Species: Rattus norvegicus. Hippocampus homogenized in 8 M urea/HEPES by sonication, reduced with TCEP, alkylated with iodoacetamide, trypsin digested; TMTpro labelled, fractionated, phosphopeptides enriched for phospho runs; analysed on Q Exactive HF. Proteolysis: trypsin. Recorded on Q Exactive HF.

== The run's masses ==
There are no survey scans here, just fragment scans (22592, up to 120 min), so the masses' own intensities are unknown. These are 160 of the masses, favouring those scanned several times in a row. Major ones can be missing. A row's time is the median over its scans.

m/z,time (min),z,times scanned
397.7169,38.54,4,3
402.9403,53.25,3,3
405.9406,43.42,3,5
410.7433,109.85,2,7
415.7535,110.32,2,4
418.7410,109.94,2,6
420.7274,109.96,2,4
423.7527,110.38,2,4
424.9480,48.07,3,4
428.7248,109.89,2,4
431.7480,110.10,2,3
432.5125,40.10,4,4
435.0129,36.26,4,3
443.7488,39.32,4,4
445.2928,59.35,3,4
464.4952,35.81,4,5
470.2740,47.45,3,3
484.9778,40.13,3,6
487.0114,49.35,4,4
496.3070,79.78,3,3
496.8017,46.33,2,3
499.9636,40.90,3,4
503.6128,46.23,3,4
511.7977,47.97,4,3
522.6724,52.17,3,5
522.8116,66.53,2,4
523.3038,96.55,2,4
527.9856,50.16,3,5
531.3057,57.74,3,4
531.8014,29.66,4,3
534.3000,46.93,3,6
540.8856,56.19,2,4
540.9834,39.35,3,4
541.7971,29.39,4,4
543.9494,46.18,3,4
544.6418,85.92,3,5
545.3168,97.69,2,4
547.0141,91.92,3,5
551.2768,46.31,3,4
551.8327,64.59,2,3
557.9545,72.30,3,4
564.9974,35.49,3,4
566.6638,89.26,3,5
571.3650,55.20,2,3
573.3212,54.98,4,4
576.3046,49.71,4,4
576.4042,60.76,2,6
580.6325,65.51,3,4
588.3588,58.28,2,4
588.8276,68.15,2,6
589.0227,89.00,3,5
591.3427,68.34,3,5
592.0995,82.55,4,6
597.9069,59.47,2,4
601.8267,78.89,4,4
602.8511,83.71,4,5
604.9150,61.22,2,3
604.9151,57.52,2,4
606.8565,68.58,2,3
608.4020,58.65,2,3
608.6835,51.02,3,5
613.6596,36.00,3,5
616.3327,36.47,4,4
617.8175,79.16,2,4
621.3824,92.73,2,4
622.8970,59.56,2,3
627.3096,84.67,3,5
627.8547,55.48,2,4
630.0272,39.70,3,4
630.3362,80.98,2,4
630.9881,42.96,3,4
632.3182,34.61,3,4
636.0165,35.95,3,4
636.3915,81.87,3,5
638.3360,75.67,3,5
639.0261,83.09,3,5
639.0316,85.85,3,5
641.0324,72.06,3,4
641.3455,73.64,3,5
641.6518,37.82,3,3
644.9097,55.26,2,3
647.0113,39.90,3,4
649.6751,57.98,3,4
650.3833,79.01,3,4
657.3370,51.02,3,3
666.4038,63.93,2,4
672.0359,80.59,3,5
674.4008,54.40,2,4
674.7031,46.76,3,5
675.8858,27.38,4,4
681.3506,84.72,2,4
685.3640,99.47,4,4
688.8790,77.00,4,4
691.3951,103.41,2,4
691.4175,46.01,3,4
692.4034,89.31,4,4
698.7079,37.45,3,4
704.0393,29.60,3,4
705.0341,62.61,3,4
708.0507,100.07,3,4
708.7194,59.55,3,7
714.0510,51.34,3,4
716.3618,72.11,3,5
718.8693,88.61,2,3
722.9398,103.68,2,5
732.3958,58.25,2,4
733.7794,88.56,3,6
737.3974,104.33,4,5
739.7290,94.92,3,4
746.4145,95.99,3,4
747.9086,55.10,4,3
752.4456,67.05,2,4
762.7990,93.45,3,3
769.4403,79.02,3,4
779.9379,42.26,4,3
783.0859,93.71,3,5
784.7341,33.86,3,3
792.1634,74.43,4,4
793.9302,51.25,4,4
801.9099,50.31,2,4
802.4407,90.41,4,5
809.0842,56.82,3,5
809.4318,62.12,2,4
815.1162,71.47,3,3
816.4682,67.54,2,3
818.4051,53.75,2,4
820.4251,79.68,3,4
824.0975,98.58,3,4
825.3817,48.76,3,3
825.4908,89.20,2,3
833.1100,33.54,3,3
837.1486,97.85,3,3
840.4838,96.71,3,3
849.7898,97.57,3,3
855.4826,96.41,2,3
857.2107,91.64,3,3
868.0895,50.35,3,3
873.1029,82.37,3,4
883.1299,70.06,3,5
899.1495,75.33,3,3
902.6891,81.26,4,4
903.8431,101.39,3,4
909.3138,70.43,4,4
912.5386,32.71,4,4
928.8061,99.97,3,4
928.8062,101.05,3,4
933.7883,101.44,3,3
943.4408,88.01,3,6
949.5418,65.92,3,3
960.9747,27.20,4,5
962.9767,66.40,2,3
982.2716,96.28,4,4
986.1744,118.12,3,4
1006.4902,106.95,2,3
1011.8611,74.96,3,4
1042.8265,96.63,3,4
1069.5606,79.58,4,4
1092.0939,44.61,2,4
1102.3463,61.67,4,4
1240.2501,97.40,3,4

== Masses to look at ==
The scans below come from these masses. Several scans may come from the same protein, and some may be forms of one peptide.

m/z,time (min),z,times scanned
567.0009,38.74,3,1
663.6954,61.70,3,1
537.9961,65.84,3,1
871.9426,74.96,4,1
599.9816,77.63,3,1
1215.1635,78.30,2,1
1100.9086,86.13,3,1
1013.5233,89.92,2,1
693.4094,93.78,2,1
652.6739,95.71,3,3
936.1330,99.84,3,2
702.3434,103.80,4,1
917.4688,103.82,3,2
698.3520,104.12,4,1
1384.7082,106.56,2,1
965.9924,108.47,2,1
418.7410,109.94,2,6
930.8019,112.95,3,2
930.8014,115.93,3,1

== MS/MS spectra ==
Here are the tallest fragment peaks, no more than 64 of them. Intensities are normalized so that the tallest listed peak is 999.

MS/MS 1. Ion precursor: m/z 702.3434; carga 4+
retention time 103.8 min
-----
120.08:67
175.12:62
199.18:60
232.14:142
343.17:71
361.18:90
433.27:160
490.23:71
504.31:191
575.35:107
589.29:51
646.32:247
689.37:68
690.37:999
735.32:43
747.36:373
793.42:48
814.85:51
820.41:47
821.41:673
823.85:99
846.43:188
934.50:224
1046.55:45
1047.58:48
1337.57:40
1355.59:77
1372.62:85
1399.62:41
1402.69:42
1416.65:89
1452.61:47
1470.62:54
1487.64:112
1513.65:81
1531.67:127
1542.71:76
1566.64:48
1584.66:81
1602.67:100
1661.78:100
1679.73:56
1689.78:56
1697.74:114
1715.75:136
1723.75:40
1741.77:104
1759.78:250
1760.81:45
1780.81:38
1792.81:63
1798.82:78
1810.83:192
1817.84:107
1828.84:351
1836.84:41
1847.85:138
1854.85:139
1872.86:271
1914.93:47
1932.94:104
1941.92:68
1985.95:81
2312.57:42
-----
Ranked matches: no peptide assigned

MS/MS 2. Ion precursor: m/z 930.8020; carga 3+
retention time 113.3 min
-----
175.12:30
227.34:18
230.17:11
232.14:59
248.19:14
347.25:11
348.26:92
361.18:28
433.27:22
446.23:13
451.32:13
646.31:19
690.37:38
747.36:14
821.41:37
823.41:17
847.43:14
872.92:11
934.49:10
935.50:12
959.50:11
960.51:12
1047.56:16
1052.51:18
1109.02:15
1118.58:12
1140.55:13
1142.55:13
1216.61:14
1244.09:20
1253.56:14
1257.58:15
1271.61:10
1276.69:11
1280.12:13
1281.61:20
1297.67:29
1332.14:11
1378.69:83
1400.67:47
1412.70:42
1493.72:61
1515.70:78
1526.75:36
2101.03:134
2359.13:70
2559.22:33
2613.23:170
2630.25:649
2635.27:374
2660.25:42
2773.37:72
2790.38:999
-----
Ranked matches:
1. (tmtpro)-QAADMILLDDNFASIVTGVEEGR, carrying a sodium ion in place of a proton (+21.982 Da) at an undetermined site | 90%
Source protein: Sodium/potassium-transporting ATPase subunit alpha-3 (Atp1a3, P06687) (or a close relative)
Identified fragments: 175.12 y1; 232.14 y2; 361.18 y3; 433.27 b1; 646.31 y6; 690.37 b4; 747.36 y7; 821.41 b5; 934.49 b6; 935.50 b6 isotope; 1297.67 b9; 1378.69 y13; 1412.70 b10; 1493.72 y14; 1526.75 b11; 2101.03 y19; 2790.38 parent

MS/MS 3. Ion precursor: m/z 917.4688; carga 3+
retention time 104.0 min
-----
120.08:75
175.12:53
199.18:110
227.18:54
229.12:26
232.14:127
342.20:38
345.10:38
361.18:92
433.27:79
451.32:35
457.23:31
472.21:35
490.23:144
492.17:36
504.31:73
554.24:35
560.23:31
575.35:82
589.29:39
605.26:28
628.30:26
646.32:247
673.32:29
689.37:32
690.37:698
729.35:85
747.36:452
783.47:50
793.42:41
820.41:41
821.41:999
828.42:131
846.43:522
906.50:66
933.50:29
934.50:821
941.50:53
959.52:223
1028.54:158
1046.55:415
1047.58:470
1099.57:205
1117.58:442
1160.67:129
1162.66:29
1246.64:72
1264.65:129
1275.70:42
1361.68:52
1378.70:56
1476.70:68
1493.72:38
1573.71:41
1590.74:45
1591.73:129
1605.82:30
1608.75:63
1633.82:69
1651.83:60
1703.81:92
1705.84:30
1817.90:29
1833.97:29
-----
Ranked matches: no reliable match

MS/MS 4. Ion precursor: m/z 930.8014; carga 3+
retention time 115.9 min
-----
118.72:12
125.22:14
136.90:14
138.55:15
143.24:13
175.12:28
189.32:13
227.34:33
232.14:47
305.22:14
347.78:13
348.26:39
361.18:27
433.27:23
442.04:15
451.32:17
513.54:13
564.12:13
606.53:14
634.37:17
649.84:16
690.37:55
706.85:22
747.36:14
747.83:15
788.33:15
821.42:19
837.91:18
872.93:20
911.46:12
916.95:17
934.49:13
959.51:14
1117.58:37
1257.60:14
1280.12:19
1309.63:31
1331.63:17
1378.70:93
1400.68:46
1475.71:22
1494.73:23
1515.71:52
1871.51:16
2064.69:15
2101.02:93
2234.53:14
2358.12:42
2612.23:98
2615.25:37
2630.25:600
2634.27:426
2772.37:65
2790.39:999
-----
Same precursor as scan 2, but 3 min later. A modification may sit on another residue here, which would move the fragments between the two sites. The peaks in common include that scan's b5, b6, y1, y2, y3, y7, y13 and y19.
Ranked matches:
1. (tmtpro)-QAADMILLDDNFASIVTGVEEGR and a sodium ion in place of a proton (+21.982 Da), position not fixed by the fragments | 90%
Source protein: Sodium/potassium-transporting ATPase subunit alpha-3 (Atp1a3, P06687) (or a close relative)
Identified fragments: 175.12 y1; 232.14 y2; 305.22 whole tag; 361.18 y3; 433.27 b1; 690.37 b4; 747.36 y7; 821.42 b5; 934.49 b6; 959.51 y9; 1117.58 y11; 1378.70 y13; 1515.71 y14; 2101.02 y19; 2358.12 y22; 2790.39 parent

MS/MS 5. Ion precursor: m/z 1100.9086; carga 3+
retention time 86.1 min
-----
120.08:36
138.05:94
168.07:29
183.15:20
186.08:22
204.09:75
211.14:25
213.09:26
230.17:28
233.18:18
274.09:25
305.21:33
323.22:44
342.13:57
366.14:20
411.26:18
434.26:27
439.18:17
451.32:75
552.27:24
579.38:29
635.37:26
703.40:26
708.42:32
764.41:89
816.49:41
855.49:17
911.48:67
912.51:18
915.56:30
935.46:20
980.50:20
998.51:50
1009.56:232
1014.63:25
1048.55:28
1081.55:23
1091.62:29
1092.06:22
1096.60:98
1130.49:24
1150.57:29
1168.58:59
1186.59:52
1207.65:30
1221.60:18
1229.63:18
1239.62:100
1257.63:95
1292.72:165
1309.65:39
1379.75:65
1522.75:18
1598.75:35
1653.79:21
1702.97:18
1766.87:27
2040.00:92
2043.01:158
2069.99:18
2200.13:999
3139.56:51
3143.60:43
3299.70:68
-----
Ranked matches:
1. (tmtpro)-TASAEFSTSAPDEPLLSPVSPGFEQK(tmtpro) | 99%
Source protein: Serine/threonine-protein kinase D1 (Prkd1, Q9WTQ1)
Identified fragments: 120.08 immonium F; 305.21 whole tag; 342.13 internal PDE; 411.26 internal PLLS; 439.18 internal PDEP; 451.32 y1; 552.27 internal PDEPL; 579.38 y2; 635.37 b4; 708.42 y3; 764.41 b5; 855.49 y4; 911.48 b6; 912.51 y5; 980.50 b7-H2O; 998.51 b7; 1009.56 y6; 1081.55 b8-H2O; 1096.60 y7; 1168.58 b9-H2O; 1186.59 b9; 1229.63 a10; 1239.62 b10-H2O; 1257.63 b10; 1292.72 y9; 1379.75 y10; 1598.75 b13; 1702.97 y13

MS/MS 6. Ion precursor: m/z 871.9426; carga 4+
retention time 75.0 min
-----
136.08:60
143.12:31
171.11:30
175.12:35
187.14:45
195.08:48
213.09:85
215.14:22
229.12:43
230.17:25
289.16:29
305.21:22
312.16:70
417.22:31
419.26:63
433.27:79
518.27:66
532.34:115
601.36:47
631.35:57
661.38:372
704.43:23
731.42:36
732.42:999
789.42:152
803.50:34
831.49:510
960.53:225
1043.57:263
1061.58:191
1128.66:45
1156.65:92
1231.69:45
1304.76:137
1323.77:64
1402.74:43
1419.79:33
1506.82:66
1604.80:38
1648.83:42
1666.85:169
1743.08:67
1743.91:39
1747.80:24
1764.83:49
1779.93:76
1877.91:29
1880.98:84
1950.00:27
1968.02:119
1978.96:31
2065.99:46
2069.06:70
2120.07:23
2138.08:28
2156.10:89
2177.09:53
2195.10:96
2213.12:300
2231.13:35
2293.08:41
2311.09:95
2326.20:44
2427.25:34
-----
Ranked matches:
1. (tmtpro)-NLEAVETLGSTSTIC(cam)SDK(tmtpro)T(ph)GTLTQNR | 90%
2. (tmtpro)-NLEAVETLGSTSTIC(cam)S(ph)DK(tmtpro)TGTLTQNR | 5%
Source protein: Sodium/potassium-transporting ATPase subunit alpha-3 (Atp1a3, P06687) (or a close relative)
Identified fragments (best match): 143.12 internal AV-CO; 171.11 internal AV; 175.12 y1; 187.14 internal TL-CO; 215.14 internal TL; 229.12 internal VE; 289.16 y2; 305.21 whole tag; 417.22 y3; 419.26 b1; 518.27 y4; 532.34 b2; 631.35 y5; 661.38 b3; 704.43 a4; 732.42 b4; 789.42 y7; 803.50 a5; 831.49 b5; 960.53 b6; 1043.57 b7-H2O; 1061.58 b7; 1156.65 b8-H2O; 1231.69 b9; 1304.76 y9-H3PO4; 1402.74 y9; 1604.80 y11; 1666.85 y12-H3PO4; 1747.80 y12-NH3; 1764.83 y12; 1779.93 y13-H3PO4; 1877.91 y13; 1978.96 y14; 2065.99 y15; 2069.06 y16-H3PO4; 2156.10 y17-H3PO4; 2213.12 y18-H3PO4; 2293.08 y18-H2O; 2311.09 y18; 2326.20 y19-H3PO4; 2427.25 y20-H3PO4

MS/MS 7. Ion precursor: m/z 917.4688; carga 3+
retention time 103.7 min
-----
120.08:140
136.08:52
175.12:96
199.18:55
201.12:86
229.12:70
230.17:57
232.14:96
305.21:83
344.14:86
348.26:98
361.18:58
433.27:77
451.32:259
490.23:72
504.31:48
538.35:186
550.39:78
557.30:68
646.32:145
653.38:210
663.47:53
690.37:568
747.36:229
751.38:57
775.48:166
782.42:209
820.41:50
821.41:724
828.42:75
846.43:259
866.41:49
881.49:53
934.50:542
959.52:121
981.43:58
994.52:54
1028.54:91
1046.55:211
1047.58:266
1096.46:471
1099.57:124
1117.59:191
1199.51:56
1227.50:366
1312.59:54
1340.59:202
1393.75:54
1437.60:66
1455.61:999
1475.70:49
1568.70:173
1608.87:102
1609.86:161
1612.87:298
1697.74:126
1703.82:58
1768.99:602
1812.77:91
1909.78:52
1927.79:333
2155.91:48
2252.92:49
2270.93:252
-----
Relative to scan 4, this peptide measures about 40.00 Da lighter. Shared peaks include scan 4's b5, b6, y1, y2, y3, y7, y9 and y11. Moved by the same mass: scan 4's y14 to 1475.70.
Ranked matches:
1. (tmtpro)-QAADMILLDD(-h2o)NFASIVTGVEEGR | 65%
2. (tmtpro)-QAADMILLD(-h2o)DNFASIVTGVEEGR | 20%
3. other | 15%
Source protein: Sodium/potassium-transporting ATPase subunit alpha-3 (Atp1a3, P06687) (or a close relative)
Identified fragments (best match): 120.08 immonium F; 175.12 y1; 232.14 y2; 305.21 whole tag; 361.18 y3; 433.27 b1; 490.23 y4; 504.31 b2; 646.32 y6; 690.37 b4; 747.36 y7; 821.41 b5; 828.42 y8-H2O; 846.43 y8; 934.50 b6; 959.52 y9; 1028.54 y10-H2O; 1046.55 y10; 1047.58 b7; 1099.57 y11-H2O; 1117.59 y11; 1475.70 y14; 1703.82 y16

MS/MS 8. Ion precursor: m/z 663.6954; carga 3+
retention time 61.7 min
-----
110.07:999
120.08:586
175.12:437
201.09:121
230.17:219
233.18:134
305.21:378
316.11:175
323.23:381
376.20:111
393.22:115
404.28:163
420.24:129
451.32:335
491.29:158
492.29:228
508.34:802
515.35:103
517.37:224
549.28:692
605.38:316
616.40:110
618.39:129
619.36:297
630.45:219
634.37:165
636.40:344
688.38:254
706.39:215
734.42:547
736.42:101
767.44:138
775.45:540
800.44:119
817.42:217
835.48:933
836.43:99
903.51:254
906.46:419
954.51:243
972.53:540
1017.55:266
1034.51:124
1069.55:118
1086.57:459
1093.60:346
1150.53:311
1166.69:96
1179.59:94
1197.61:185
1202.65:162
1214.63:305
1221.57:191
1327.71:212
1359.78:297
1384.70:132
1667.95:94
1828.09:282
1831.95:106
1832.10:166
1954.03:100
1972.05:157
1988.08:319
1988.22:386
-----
Ranked matches:
1. (tmtpro)-DEILQNHTEIVFAR | 99%
Source protein: Sodium/potassium-transporting ATPase subunit alpha-3 (Atp1a3, P06687)
Identified fragments: 110.07 immonium H; 120.08 immonium F; 175.12 y1; 305.21 whole tag; 376.20 y3-NH3; 393.22 y3; 420.24 b1; 492.29 y4; 549.28 b2; 605.38 y5; 634.37 a3; 734.42 y6; 775.45 b4; 903.51 b5; 954.51 y8-H2O; 972.53 y8; 1017.55 b6; 1069.55 y9-NH3; 1086.57 y9; 1197.61 y10-NH3; 1214.63 y10; 1327.71 y11; 1384.70 b9

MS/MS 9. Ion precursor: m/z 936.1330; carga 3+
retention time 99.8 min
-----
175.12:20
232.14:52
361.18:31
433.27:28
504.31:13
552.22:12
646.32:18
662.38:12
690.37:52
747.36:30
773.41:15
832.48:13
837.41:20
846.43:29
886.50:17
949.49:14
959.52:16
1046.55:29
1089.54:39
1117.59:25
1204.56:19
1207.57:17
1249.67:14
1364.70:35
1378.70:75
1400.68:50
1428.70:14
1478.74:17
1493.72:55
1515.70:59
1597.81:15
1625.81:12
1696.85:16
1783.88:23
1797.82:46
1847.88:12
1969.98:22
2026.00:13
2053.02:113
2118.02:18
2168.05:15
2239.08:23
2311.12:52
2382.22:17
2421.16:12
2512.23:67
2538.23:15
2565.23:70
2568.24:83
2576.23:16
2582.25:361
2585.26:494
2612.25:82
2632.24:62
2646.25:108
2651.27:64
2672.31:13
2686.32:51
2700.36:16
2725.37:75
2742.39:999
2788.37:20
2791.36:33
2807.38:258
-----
Ranked matches:
1. (tmtpro)-QAADM(ox)ILLDDNFASIVTGVEEGR and a sodium ion in place of a proton (+21.982 Da), position not fixed by the fragments | 40%
2. other | 60%
Source protein: Sodium/potassium-transporting ATPase subunit alpha-3 (Atp1a3, P06687) (or a close relative), if the peptide is right
Identified fragments: 175.12 y1; 232.14 y2; 361.18 y3; 433.27 b1; 504.31 b2; 646.32 y6; 662.38 a4; 690.37 b4; 747.36 y7; 773.41 b5-CH4SO; 837.41 b5; 846.43 y8; 886.50 b6-CH4SO; 959.52 y9; 1046.55 y10; 1117.59 y11; 1249.67 b9-CH4SO; 1364.70 b10-CH4SO; 1378.70 y13; 1428.70 b10; 1478.74 b11-CH4SO; 1493.72 y14; 1625.81 b12-CH4SO; 1696.85 b13-CH4SO; 1783.88 b14-CH4SO; 1847.88 b14; 1969.98 y18; 2053.02 y19-CH4SO; 2168.05 y20-CH4SO; 2239.08 y21-CH4SO; 2382.22 b20-CH4SO

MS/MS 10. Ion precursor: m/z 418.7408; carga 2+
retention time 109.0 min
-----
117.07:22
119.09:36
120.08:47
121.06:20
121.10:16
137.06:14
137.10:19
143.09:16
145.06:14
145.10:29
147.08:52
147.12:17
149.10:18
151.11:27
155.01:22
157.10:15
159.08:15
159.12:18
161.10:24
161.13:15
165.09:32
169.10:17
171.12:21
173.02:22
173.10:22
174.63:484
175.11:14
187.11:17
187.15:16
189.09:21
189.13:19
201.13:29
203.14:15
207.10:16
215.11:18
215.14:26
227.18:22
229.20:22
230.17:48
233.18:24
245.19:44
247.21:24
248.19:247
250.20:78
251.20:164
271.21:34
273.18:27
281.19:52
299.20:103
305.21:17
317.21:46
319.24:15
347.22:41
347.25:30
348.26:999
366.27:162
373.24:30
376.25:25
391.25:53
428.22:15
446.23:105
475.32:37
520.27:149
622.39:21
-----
Ranked matches: unidentified

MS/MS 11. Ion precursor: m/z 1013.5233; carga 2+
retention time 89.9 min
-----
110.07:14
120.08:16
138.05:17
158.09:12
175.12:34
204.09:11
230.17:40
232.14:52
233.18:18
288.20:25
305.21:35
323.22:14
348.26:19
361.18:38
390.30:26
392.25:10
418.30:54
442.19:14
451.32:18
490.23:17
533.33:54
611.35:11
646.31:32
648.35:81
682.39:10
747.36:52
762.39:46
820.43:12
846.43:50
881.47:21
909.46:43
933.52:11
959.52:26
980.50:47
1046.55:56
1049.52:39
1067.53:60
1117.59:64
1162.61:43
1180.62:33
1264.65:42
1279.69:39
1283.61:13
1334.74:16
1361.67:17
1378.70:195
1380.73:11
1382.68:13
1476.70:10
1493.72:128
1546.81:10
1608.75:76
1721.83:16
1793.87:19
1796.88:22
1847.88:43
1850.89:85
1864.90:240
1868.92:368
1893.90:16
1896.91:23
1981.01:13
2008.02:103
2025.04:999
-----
Against scan 4, this peptide measures about 764.35 Da lighter. Shared peaks include scan 4's y1, y2, y3, y7, y9, y11 and y13.
Ranked matches:
1. (tmtpro)-LDDNFASIVTGVEEGR | 99%
Source protein: Sodium/potassium-transporting ATPase subunit alpha-3 (Atp1a3, P06687) (or a close relative)
Identified fragments: 120.08 immonium F; 158.09 y1-NH3; 175.12 y1; 232.14 y2; 305.21 whole tag; 361.18 y3; 390.30 a1; 418.30 b1; 490.23 y4; 533.33 b2; 646.31 y6; 648.35 b3; 747.36 y7; 762.39 b4; 846.43 y8; 881.47 a5; 909.46 b5; 959.52 y9; 980.50 b6; 1046.55 y10; 1049.52 b7-H2O; 1067.53 b7; 1117.59 y11; 1162.61 b8-H2O; 1180.62 b8; 1264.65 y12; 1279.69 b9; 1361.67 y13-NH3; 1378.70 y13; 1380.73 b10; 1476.70 y14-NH3; 1493.72 y14; 1608.75 y15

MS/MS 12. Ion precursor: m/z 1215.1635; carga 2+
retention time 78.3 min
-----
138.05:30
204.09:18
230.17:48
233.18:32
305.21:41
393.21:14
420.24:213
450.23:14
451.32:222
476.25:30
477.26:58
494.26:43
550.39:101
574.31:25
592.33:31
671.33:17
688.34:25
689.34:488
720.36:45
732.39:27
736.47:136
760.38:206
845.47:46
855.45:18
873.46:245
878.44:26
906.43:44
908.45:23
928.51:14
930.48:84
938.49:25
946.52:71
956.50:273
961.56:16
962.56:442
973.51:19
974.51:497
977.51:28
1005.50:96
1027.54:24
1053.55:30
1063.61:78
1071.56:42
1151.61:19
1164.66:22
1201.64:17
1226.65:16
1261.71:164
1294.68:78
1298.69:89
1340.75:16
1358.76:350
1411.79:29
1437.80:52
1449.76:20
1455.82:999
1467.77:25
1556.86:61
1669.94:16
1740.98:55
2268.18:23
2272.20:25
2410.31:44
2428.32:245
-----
Ranked matches:
1. (tmtpro)-DGPN(deam)ALTPPPTTPEWVK(tmtpro) | 99%
Source protein: Sodium/potassium-transporting ATPase subunit alpha-3 (Atp1a3, P06687) (or a close relative)
Identified fragments: 305.21 whole tag; 393.21 internal TPPP; 420.24 b1; 451.32 y1; 477.26 b2; 494.26 internal PPPTT; 550.39 y2; 574.31 b3; 671.33 b4-H2O; 689.34 b4; 732.39 a5; 736.47 y3; 760.38 b5; 845.47 a6; 855.45 b6-H2O; 873.46 b6; 928.51 y14^2; 946.52 a7; 956.50 b7-H2O; 962.56 y5; 974.51 b7; 1053.55 b8-H2O; 1063.61 y6; 1071.56 b8; 1164.66 y7; 1261.71 y8; 1340.75 y9-H2O; 1358.76 y9; 1437.80 y10-H2O; 1449.76 b12-H2O; 1455.82 y10; 1467.77 b12; 1556.86 y11; 1669.94 y12; 1740.98 y13

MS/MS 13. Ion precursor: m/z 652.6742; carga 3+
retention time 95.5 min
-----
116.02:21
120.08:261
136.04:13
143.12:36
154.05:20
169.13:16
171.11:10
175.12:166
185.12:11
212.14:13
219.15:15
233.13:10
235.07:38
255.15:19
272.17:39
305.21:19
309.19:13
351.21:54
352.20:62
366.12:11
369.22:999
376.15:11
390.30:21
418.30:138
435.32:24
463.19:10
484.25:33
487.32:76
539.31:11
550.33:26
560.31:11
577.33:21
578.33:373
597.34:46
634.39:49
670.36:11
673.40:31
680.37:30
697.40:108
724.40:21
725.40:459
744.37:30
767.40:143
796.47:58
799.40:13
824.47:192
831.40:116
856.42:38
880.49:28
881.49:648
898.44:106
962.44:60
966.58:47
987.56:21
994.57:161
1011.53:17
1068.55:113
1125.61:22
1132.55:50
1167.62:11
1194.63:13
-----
Ranked matches:
1. (tmtpro)-LC(cam)FVGLMSM(ox)IDPPR | 99%
Source protein: Sodium/potassium-transporting ATPase subunit alpha-3 (Atp1a3, P06687) (or a close relative)
Identified fragments: 120.08 immonium F; 143.12 internal GL-CO; 171.11 internal GL; 175.12 y1; 185.12 y3^2; 235.07 internal SM(ox); 255.15 y2-NH3; 272.17 y2; 305.21 whole tag; 351.21 y3-H2O; 352.20 y3-NH3; 366.12 internal MSM(ox); 369.22 y3; 376.15 internal M(ox)ID; 390.30 a1; 418.30 b1; 463.19 internal SM(ox)ID; 484.25 y4; 550.33 a2; 560.31 b2-H2O; 578.33 b2; 597.34 y5; 680.37 y6-CH4SO; 697.40 a3; 725.40 b3; 744.37 y6; 767.40 y7-CH4SO; 796.47 a4; 824.47 b4; 831.40 y7; 881.49 b5; 898.44 y8-CH4SO; 962.44 y8; 966.58 a6; 994.57 b6; 1011.53 y9-CH4SO; 1068.55 y10-CH4SO; 1125.61 b7; 1132.55 y10; 1167.62 y11-CH4SO; 1194.63 b8-H2O

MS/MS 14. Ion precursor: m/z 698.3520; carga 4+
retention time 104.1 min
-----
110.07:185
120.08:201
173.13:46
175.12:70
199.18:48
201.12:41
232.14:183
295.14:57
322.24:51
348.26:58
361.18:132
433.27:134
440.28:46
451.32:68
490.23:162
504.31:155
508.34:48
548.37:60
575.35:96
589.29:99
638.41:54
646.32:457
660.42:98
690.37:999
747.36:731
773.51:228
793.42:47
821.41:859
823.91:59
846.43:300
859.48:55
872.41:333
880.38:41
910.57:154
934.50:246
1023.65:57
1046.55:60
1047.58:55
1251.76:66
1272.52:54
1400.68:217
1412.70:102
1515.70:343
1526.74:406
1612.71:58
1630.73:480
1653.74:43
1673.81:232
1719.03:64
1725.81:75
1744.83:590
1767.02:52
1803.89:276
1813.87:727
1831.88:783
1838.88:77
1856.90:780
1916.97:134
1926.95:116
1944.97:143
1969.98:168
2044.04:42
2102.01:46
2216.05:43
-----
Same neutral mass as scan 4, in a different charge state, but 12 min earlier. A modification may sit on another residue here, which would move the fragments between the two sites. Recurring here: scan 4's b1, b4, b5, b6, y1, y2, y3 and y7.
Ranked matches:
1. (tmtpro)-QAADMILLDDNFASIVTGVEEGR with a sodium ion in place of a proton (+21.982 Da) (unlocalised) | 90%
Source protein: Sodium/potassium-transporting ATPase subunit alpha-3 (Atp1a3, P06687) (or a close relative)
Identified fragments: 120.08 immonium F; 173.13 internal SI-CO; 175.12 y1; 201.12 internal SI; 232.14 y2; 361.18 y3; 433.27 b1; 490.23 y4; 504.31 b2; 575.35 b3; 589.29 y5; 646.32 y6; 690.37 b4; 747.36 y7; 793.42 a5; 821.41 b5; 846.43 y8; 872.41 y16^2; 934.50 b6; 1046.55 y10; 1047.58 b7; 1412.70 b10; 1526.74 b11; 1612.71 y15-H2O; 1630.73 y15; 1673.81 b12; 1725.81 y16-H2O; 1803.89 a14; 1813.87 b14-H2O; 1831.88 b14; 1838.88 y17-H2O; 1856.90 y17; 1916.97 a15; 1926.95 b15-H2O; 1944.97 b15; 1969.98 y18; 2044.04 b16; 2216.05 y20

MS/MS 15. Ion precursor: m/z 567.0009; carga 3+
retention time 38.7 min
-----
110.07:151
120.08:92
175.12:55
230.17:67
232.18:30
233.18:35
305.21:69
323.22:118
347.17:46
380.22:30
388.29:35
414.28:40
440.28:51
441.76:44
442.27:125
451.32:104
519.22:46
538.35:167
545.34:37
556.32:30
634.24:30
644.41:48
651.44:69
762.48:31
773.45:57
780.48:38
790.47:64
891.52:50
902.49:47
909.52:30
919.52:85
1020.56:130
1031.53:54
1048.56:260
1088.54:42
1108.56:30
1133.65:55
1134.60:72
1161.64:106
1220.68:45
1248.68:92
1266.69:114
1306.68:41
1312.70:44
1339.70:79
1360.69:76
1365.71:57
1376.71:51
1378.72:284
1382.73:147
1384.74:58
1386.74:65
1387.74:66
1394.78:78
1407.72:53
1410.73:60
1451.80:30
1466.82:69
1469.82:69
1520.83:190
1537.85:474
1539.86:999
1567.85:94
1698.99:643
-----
Ranked matches:
1. (tmtpro)-RTVEEELSK(tmtpro) | 99%
Source protein: Protein phosphatase inhibitor 2 (Ppp1r2, P50411)
Identified fragments: 305.21 whole tag; 451.32 y1; 538.35 y2; 545.34 b2-NH3; 644.41 b3-NH3; 651.44 y3; 762.48 a4; 773.45 b4-NH3; 780.48 y4; 790.47 b4; 891.52 a5; 902.49 b5-NH3; 909.52 y5; 919.52 b5; 1020.56 a6; 1031.53 b6-NH3; 1048.56 b6; 1133.65 a7; 1161.64 b7; 1220.68 a8; 1248.68 b8; 1698.99 parent

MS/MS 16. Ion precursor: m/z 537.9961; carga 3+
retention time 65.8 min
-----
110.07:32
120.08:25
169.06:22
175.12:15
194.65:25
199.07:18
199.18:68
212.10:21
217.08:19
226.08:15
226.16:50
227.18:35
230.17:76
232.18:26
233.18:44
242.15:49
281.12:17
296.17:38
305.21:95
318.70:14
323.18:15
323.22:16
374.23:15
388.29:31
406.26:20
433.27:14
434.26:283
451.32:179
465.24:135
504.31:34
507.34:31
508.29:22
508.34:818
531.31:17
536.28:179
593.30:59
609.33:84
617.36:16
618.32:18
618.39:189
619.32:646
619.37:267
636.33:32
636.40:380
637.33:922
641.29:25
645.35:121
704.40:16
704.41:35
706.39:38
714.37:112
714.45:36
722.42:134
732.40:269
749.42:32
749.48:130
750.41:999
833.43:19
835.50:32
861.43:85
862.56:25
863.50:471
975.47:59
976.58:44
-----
Ranked matches:
1. (tmtpro)-C(cam)ATILLQGK(tmtpro) | 99%
Source protein: Sodium/potassium-transporting ATPase subunit alpha-3 (Atp1a3, P06687)
Identified fragments: 199.18 internal IL-CO; 226.16 y1^2; 227.18 internal IL; 242.15 internal LQ; 305.21 whole tag; 318.70 y3^2; 451.32 y1; 465.24 b1; 508.29 a2; 508.34 y2; 536.28 b2; 609.33 a3; 618.39 y3-H2O; 619.32 b3-H2O; 619.37 y3-NH3; 636.40 y3; 637.33 b3; 722.42 a4; 732.40 b4-H2O; 749.48 y4; 750.41 b4; 835.50 a5; 862.56 y5; 863.50 b5; 976.58 b6

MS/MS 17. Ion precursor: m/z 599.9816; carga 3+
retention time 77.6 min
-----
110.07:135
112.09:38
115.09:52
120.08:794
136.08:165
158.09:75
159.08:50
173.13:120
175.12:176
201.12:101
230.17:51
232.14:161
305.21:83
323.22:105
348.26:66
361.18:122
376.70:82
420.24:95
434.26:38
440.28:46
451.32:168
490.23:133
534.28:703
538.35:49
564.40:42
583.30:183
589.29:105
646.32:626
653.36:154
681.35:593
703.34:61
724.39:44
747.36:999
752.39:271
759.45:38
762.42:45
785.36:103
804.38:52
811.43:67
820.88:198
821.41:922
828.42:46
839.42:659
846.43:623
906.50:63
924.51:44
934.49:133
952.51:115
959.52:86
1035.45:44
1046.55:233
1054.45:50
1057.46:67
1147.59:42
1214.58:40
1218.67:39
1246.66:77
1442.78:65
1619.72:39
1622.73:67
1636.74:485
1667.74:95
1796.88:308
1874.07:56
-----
Relative to scan 11, this peptide measures about 228.11 Da lighter. Shared peaks include that scan's y2, y3, y4, y6, y7, y8, y9 and y10. Moved by the same mass: that scan's b3 to 420.24 (b1 here), b4 to 534.28 (b2 here), b5 to 681.35 (b3 here), b6 to 752.39 (b4 here), b7 to 839.42 (b5 here).
Ranked matches:
1. (tmtpro)-DNFASIVTGVEEGR | 99%
Source protein: Sodium/potassium-transporting ATPase subunit alpha-3 (Atp1a3, P06687) (or a close relative)
Identified fragments: 112.09 immonium R-NH3; 120.08 immonium F; 158.09 y1-NH3; 159.08 internal AS; 173.13 internal SI-CO; 175.12 y1; 201.12 internal SI; 232.14 y2; 305.21 whole tag; 361.18 y3; 420.24 b1; 490.23 y4; 534.28 b2; 589.29 y5; 646.32 y6; 653.36 a3; 681.35 b3; 724.39 a4; 747.36 y7; 752.39 b4; 811.43 a5; 821.41 b5-H2O; 828.42 y8-H2O; 839.42 b5; 846.43 y8; 924.51 a6; 934.49 b6-H2O; 952.51 b6; 959.52 y9; 1046.55 y10

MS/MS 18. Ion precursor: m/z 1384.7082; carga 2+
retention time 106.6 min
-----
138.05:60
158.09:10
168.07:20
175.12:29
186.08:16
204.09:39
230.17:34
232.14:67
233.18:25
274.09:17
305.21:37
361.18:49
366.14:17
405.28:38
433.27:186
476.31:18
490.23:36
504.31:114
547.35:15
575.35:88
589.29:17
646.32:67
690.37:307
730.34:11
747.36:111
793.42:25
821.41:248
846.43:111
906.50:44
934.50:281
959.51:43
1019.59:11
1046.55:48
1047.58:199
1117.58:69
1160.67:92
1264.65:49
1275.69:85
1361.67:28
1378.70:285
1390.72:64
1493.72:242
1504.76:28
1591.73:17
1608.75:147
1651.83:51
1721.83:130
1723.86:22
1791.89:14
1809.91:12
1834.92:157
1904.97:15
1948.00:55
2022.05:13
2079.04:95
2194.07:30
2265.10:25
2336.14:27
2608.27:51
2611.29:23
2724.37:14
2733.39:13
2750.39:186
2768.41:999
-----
Compared with scan 14, this peptide measures about 21.98 Da lighter. Recurring here: that scan's y2, y3, y4, y5, y6, y7, y8 and y10. Moved by the same mass: scan 14's b10 to 1390.72, b11 to 1504.76, b12 to 1651.83, b14 to 1809.91, b16 to 2022.05.
Ranked matches:
1. (tmtpro)-QAADMILLDDNFASIVTGVEEGR | 99%
Source protein: Sodium/potassium-transporting ATPase subunit alpha-3 (Atp1a3, P06687) (or a close relative)
Identified fragments: 158.09 y1-NH3; 175.12 y1; 232.14 y2; 305.21 whole tag; 361.18 y3; 405.28 a1; 433.27 b1; 476.31 a2; 490.23 y4; 504.31 b2; 547.35 a3; 575.35 b3; 589.29 y5; 646.32 y6; 690.37 b4; 730.34 y7-NH3; 747.36 y7; 793.42 a5; 821.41 b5; 846.43 y8; 906.50 a6; 934.50 b6; 959.51 y9; 1019.59 a7; 1046.55 y10; 1047.58 b7; 1117.58 y11; 1160.67 b8; 1264.65 y12; 1275.69 b9; 1361.67 y13-NH3; 1378.70 y13; 1390.72 b10; 1493.72 y14; 1504.76 b11; 1591.73 y15-NH3; 1608.75 y15; 1651.83 b12; 1721.83 y16; 1791.89 b14-H2O; 1809.91 b14; 1834.92 y17; 1904.97 b15-H2O; 1948.00 y18; 2022.05 b16; 2079.04 y19; 2194.07 y20; 2265.10 y21; 2336.14 y22; 2768.41 parent

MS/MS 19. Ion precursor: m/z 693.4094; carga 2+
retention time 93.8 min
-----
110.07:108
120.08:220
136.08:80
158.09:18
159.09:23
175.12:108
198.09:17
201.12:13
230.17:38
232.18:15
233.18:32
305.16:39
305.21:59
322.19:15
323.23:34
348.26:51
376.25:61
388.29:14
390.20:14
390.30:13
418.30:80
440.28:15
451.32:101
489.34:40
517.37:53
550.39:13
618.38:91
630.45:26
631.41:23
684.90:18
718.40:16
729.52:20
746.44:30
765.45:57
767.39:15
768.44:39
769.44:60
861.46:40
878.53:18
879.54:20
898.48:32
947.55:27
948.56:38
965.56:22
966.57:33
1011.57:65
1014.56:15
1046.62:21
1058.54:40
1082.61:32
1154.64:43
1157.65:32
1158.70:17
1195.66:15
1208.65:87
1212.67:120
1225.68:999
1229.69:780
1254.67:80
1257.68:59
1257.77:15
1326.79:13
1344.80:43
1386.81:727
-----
Ranked matches:
1. (tmtpro)-AIEFLSVFR | 99%
Source protein: tRNA (guanine(37)-N1)-methyltransferase (Trmt5, A6HC55)
Identified fragments: 120.08 immonium F; 158.09 y1-NH3; 175.12 y1; 305.16 y2-NH3; 305.21 whole tag; 322.19 y2; 348.26 a1; 376.25 b1; 489.34 b2; 618.38 b3; 765.45 b4; 768.44 y6; 878.53 b5; 947.55 b6-H2O; 965.56 b6; 1046.62 b7-H2O

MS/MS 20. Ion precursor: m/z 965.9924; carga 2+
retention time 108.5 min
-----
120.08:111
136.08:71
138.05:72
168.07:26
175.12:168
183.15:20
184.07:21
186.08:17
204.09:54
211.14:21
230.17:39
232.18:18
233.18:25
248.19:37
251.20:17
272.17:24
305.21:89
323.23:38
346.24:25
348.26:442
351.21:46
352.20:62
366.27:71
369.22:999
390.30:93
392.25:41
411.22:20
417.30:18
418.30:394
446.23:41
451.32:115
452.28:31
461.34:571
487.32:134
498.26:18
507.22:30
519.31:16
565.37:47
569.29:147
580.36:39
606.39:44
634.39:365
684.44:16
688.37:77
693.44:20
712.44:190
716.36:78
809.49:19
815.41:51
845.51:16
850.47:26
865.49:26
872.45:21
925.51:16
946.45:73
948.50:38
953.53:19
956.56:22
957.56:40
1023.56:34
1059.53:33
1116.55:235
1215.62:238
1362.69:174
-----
Relative to scan 13, the neutral mass is about 25.03 Da lighter. The peaks in common include scan 13's b1, y1, y2 and y3.
Ranked matches:
1. (tmtpro)-LC(triox)FVGLMSMIDPPR | 90%
Source protein: Sodium/potassium-transporting ATPase subunit alpha-3 (Atp1a3, P06687) (or a close relative)
Identified fragments: 120.08 immonium F; 175.12 y1; 272.17 y2; 305.21 whole tag; 351.21 y3-H2O; 352.20 y3-NH3; 369.22 y3; 390.30 a1; 418.30 b1; 569.29 b2; 688.37 a3; 716.36 b3; 815.41 y7; 872.45 b5; 946.45 y8; 1059.53 y9; 1215.62 y11; 1362.69 y12

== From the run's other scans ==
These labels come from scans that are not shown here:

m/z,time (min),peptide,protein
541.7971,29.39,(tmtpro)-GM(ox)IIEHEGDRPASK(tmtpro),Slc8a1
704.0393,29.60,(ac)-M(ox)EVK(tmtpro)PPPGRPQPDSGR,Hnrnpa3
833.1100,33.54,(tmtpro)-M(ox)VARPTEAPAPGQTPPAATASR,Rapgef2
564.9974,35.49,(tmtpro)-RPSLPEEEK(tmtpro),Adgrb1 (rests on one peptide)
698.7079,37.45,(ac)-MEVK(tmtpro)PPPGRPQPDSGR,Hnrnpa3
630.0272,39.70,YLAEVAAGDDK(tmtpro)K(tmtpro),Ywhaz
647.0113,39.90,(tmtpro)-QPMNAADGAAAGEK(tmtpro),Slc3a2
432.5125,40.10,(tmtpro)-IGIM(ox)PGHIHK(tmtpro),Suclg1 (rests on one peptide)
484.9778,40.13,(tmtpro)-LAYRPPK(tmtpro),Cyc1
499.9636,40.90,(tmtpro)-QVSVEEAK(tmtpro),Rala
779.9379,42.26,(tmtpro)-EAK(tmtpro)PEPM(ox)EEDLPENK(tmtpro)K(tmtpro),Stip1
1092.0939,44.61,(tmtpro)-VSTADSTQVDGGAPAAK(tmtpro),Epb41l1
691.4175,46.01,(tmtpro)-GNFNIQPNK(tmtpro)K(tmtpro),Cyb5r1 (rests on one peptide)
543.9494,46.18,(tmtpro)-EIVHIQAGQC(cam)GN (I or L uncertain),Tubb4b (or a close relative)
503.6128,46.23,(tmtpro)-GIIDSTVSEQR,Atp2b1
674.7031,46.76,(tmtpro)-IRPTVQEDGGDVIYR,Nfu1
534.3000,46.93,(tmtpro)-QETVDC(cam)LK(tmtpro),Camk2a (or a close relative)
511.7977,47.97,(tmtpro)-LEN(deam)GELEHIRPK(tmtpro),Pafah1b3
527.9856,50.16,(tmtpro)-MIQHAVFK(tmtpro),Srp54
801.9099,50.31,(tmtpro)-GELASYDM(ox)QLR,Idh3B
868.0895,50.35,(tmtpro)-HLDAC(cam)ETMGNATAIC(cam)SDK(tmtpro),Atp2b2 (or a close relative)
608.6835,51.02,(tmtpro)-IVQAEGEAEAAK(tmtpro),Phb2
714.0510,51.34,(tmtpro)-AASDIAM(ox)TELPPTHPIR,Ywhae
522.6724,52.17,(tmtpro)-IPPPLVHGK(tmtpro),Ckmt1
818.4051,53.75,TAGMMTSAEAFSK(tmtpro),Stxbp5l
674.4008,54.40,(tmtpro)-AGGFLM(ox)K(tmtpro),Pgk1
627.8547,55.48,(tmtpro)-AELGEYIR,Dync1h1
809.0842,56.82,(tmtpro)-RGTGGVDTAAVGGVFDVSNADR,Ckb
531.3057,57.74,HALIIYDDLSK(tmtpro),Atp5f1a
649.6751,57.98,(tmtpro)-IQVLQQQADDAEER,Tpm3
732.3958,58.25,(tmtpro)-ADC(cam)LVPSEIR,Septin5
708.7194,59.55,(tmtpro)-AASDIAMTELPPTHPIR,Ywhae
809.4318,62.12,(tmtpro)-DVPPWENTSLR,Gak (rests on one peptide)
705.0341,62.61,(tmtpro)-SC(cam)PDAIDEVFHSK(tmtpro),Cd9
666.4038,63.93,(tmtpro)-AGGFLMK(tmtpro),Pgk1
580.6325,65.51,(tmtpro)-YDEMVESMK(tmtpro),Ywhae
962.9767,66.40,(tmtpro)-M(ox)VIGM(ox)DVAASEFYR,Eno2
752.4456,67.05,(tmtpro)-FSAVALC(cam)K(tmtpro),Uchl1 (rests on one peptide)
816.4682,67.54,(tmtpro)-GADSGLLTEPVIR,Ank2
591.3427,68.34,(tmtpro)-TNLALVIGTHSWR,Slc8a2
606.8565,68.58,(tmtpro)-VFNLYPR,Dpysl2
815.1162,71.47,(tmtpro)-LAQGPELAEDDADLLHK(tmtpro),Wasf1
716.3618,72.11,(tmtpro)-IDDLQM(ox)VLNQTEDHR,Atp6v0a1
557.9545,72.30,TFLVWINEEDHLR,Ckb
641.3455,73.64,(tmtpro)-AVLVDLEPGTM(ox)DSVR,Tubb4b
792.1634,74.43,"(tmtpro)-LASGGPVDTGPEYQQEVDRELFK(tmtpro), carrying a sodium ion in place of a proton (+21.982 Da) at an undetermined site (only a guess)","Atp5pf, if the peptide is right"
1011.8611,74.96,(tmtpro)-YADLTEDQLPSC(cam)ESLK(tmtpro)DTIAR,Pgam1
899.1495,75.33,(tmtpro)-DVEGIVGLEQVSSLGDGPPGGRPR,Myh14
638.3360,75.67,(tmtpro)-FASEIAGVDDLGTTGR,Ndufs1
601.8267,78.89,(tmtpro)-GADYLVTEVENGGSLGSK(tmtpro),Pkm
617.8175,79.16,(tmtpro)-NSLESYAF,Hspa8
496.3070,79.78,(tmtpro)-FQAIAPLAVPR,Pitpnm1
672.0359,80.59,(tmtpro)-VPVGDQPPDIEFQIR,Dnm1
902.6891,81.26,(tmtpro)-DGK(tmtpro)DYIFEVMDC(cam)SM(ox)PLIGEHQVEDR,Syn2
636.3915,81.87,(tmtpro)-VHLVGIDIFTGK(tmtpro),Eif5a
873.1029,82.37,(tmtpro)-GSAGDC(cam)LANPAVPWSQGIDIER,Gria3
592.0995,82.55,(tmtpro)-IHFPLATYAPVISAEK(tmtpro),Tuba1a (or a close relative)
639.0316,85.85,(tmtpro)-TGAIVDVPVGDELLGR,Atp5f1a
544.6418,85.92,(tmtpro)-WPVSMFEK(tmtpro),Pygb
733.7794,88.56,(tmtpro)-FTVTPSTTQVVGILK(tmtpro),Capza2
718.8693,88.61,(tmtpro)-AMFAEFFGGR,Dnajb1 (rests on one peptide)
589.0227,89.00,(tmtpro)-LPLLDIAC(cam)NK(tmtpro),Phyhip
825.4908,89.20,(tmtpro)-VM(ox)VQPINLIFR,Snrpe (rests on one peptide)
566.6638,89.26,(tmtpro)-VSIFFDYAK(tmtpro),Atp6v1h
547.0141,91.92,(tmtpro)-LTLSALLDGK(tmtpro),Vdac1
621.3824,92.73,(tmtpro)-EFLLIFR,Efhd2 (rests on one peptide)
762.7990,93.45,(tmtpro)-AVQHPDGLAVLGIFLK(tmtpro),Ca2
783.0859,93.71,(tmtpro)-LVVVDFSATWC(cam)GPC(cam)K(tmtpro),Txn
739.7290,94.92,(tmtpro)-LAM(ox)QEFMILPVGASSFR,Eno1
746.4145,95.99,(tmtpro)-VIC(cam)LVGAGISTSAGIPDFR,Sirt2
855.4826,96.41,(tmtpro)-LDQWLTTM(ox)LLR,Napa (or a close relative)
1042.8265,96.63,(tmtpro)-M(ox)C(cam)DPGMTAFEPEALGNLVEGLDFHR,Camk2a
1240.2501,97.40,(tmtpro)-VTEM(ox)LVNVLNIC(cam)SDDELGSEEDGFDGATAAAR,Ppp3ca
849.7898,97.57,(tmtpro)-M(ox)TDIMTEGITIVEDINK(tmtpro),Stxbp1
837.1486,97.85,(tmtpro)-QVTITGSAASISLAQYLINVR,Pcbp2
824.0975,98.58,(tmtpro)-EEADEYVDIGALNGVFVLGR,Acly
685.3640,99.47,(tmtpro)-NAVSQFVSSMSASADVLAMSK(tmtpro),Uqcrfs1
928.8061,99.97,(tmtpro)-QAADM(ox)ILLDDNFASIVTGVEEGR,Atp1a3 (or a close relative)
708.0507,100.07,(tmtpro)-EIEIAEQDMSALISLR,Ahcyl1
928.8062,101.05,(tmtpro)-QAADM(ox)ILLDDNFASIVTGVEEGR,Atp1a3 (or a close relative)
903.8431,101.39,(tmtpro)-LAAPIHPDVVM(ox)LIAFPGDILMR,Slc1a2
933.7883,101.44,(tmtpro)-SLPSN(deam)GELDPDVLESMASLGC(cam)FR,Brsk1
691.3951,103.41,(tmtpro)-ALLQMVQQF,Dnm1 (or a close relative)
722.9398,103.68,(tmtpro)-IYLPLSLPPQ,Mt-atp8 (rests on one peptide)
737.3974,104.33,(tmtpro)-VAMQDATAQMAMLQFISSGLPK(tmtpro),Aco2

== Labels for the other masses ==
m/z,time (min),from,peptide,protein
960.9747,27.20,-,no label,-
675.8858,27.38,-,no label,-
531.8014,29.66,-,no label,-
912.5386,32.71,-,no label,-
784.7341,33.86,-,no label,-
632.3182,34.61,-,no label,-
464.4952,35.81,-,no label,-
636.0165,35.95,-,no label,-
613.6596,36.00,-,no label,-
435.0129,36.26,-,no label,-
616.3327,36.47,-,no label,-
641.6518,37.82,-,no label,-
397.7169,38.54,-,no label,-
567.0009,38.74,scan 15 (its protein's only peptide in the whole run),(tmtpro)-RTVEEELSK(tmtpro),Ppp1r2 (rests on one peptide)
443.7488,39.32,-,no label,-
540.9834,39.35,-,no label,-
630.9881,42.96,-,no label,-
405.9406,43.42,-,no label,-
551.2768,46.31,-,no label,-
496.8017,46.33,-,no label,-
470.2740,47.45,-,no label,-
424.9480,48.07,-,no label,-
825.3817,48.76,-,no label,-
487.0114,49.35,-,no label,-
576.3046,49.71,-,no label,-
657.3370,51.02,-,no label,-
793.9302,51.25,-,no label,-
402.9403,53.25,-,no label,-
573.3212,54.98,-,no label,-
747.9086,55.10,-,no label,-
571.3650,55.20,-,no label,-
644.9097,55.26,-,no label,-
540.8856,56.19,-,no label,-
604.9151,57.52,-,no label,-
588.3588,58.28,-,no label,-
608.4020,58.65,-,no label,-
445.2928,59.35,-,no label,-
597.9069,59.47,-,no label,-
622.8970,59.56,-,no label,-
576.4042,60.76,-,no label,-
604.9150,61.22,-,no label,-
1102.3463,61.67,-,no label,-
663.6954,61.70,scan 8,(tmtpro)-DEILQNHTEIVFAR,Atp1a3
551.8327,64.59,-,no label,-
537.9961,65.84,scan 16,(tmtpro)-C(cam)ATILLQGK(tmtpro),Atp1a3
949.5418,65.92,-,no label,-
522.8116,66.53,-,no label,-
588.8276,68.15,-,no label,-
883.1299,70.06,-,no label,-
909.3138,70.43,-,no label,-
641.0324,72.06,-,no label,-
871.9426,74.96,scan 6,(tmtpro)-NLEAVETLGSTSTIC(cam)SDK(tmtpro)T(ph)GTLTQNR (site uncertain),Atp1a3 (or a close relative)
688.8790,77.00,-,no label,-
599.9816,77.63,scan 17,(tmtpro)-DNFASIVTGVEEGR,Atp1a3 (or a close relative)
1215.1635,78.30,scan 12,(tmtpro)-DGPN(deam)ALTPPPTTPEWVK(tmtpro),Atp1a3 (or a close relative)
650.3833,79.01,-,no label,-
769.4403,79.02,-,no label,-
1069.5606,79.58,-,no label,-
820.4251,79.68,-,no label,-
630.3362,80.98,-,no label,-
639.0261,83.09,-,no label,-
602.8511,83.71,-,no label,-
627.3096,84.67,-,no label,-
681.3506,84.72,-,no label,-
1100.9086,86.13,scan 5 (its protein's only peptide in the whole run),(tmtpro)-TASAEFSTSAPDEPLLSPVSPGFEQK(tmtpro),Prkd1 (rests on one peptide)
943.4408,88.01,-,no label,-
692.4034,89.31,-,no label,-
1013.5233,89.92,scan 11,(tmtpro)-LDDNFASIVTGVEEGR,Atp1a3 (or a close relative)
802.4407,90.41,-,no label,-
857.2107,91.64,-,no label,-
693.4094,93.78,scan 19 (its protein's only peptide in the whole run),(tmtpro)-AIEFLSVFR,Trmt5 (rests on one peptide)
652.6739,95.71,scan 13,(tmtpro)-LC(cam)FVGLMSM(ox)IDPPR,Atp1a3 (or a close relative)
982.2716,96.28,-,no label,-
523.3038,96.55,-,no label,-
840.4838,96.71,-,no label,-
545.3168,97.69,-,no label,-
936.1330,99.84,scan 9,"(tmtpro)-QAADM(ox)ILLDDNFASIVTGVEEGR, carrying a sodium ion in place of a proton (+21.982 Da) at an undetermined site (only a guess)","Atp1a3 (or a close relative), if the peptide is right"
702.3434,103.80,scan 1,no label,-
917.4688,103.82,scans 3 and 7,(tmtpro)-QAADMILLDD(-h2o)NFASIVTGVEEGR (site uncertain),Atp1a3 (or a close relative)
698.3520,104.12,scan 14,"(tmtpro)-QAADMILLDDNFASIVTGVEEGR plus a sodium ion in place of a proton (+21.982 Da), site not determined",Atp1a3 (or a close relative)
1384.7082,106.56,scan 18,(tmtpro)-QAADMILLDDNFASIVTGVEEGR,Atp1a3 (or a close relative)
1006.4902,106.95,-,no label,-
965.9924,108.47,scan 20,(tmtpro)-LC(triox)FVGLMSMIDPPR,Atp1a3 (or a close relative)
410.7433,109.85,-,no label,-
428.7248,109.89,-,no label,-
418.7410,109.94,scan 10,no label,-
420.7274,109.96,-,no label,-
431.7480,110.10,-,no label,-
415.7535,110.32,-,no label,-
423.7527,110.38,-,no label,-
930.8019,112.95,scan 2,"(tmtpro)-QAADMILLDDNFASIVTGVEEGR, carrying a sodium ion in place of a proton (+21.982 Da) at an undetermined site",Atp1a3 (or a close relative)
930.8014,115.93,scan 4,"(tmtpro)-QAADMILLDDNFASIVTGVEEGR and a sodium ion in place of a proton (+21.982 Da), position not fixed by the fragments",Atp1a3 (or a close relative)
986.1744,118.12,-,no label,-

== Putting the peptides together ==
- Scans 2, 4, 6, 7, 8, 11, 12, 13, 14, 16, 17, 18 and 20: 8 peptides of Sodium/potassium-transporting ATPase subunit alpha-3 (Atp1a3, P06687). These scans cover residues 65-81, 350-375, 508-516, 573-586, 669-682 and 734-756 of its 1013 residues. 6 of the peptides could also come from a close relative. Scan 9 may belong here too.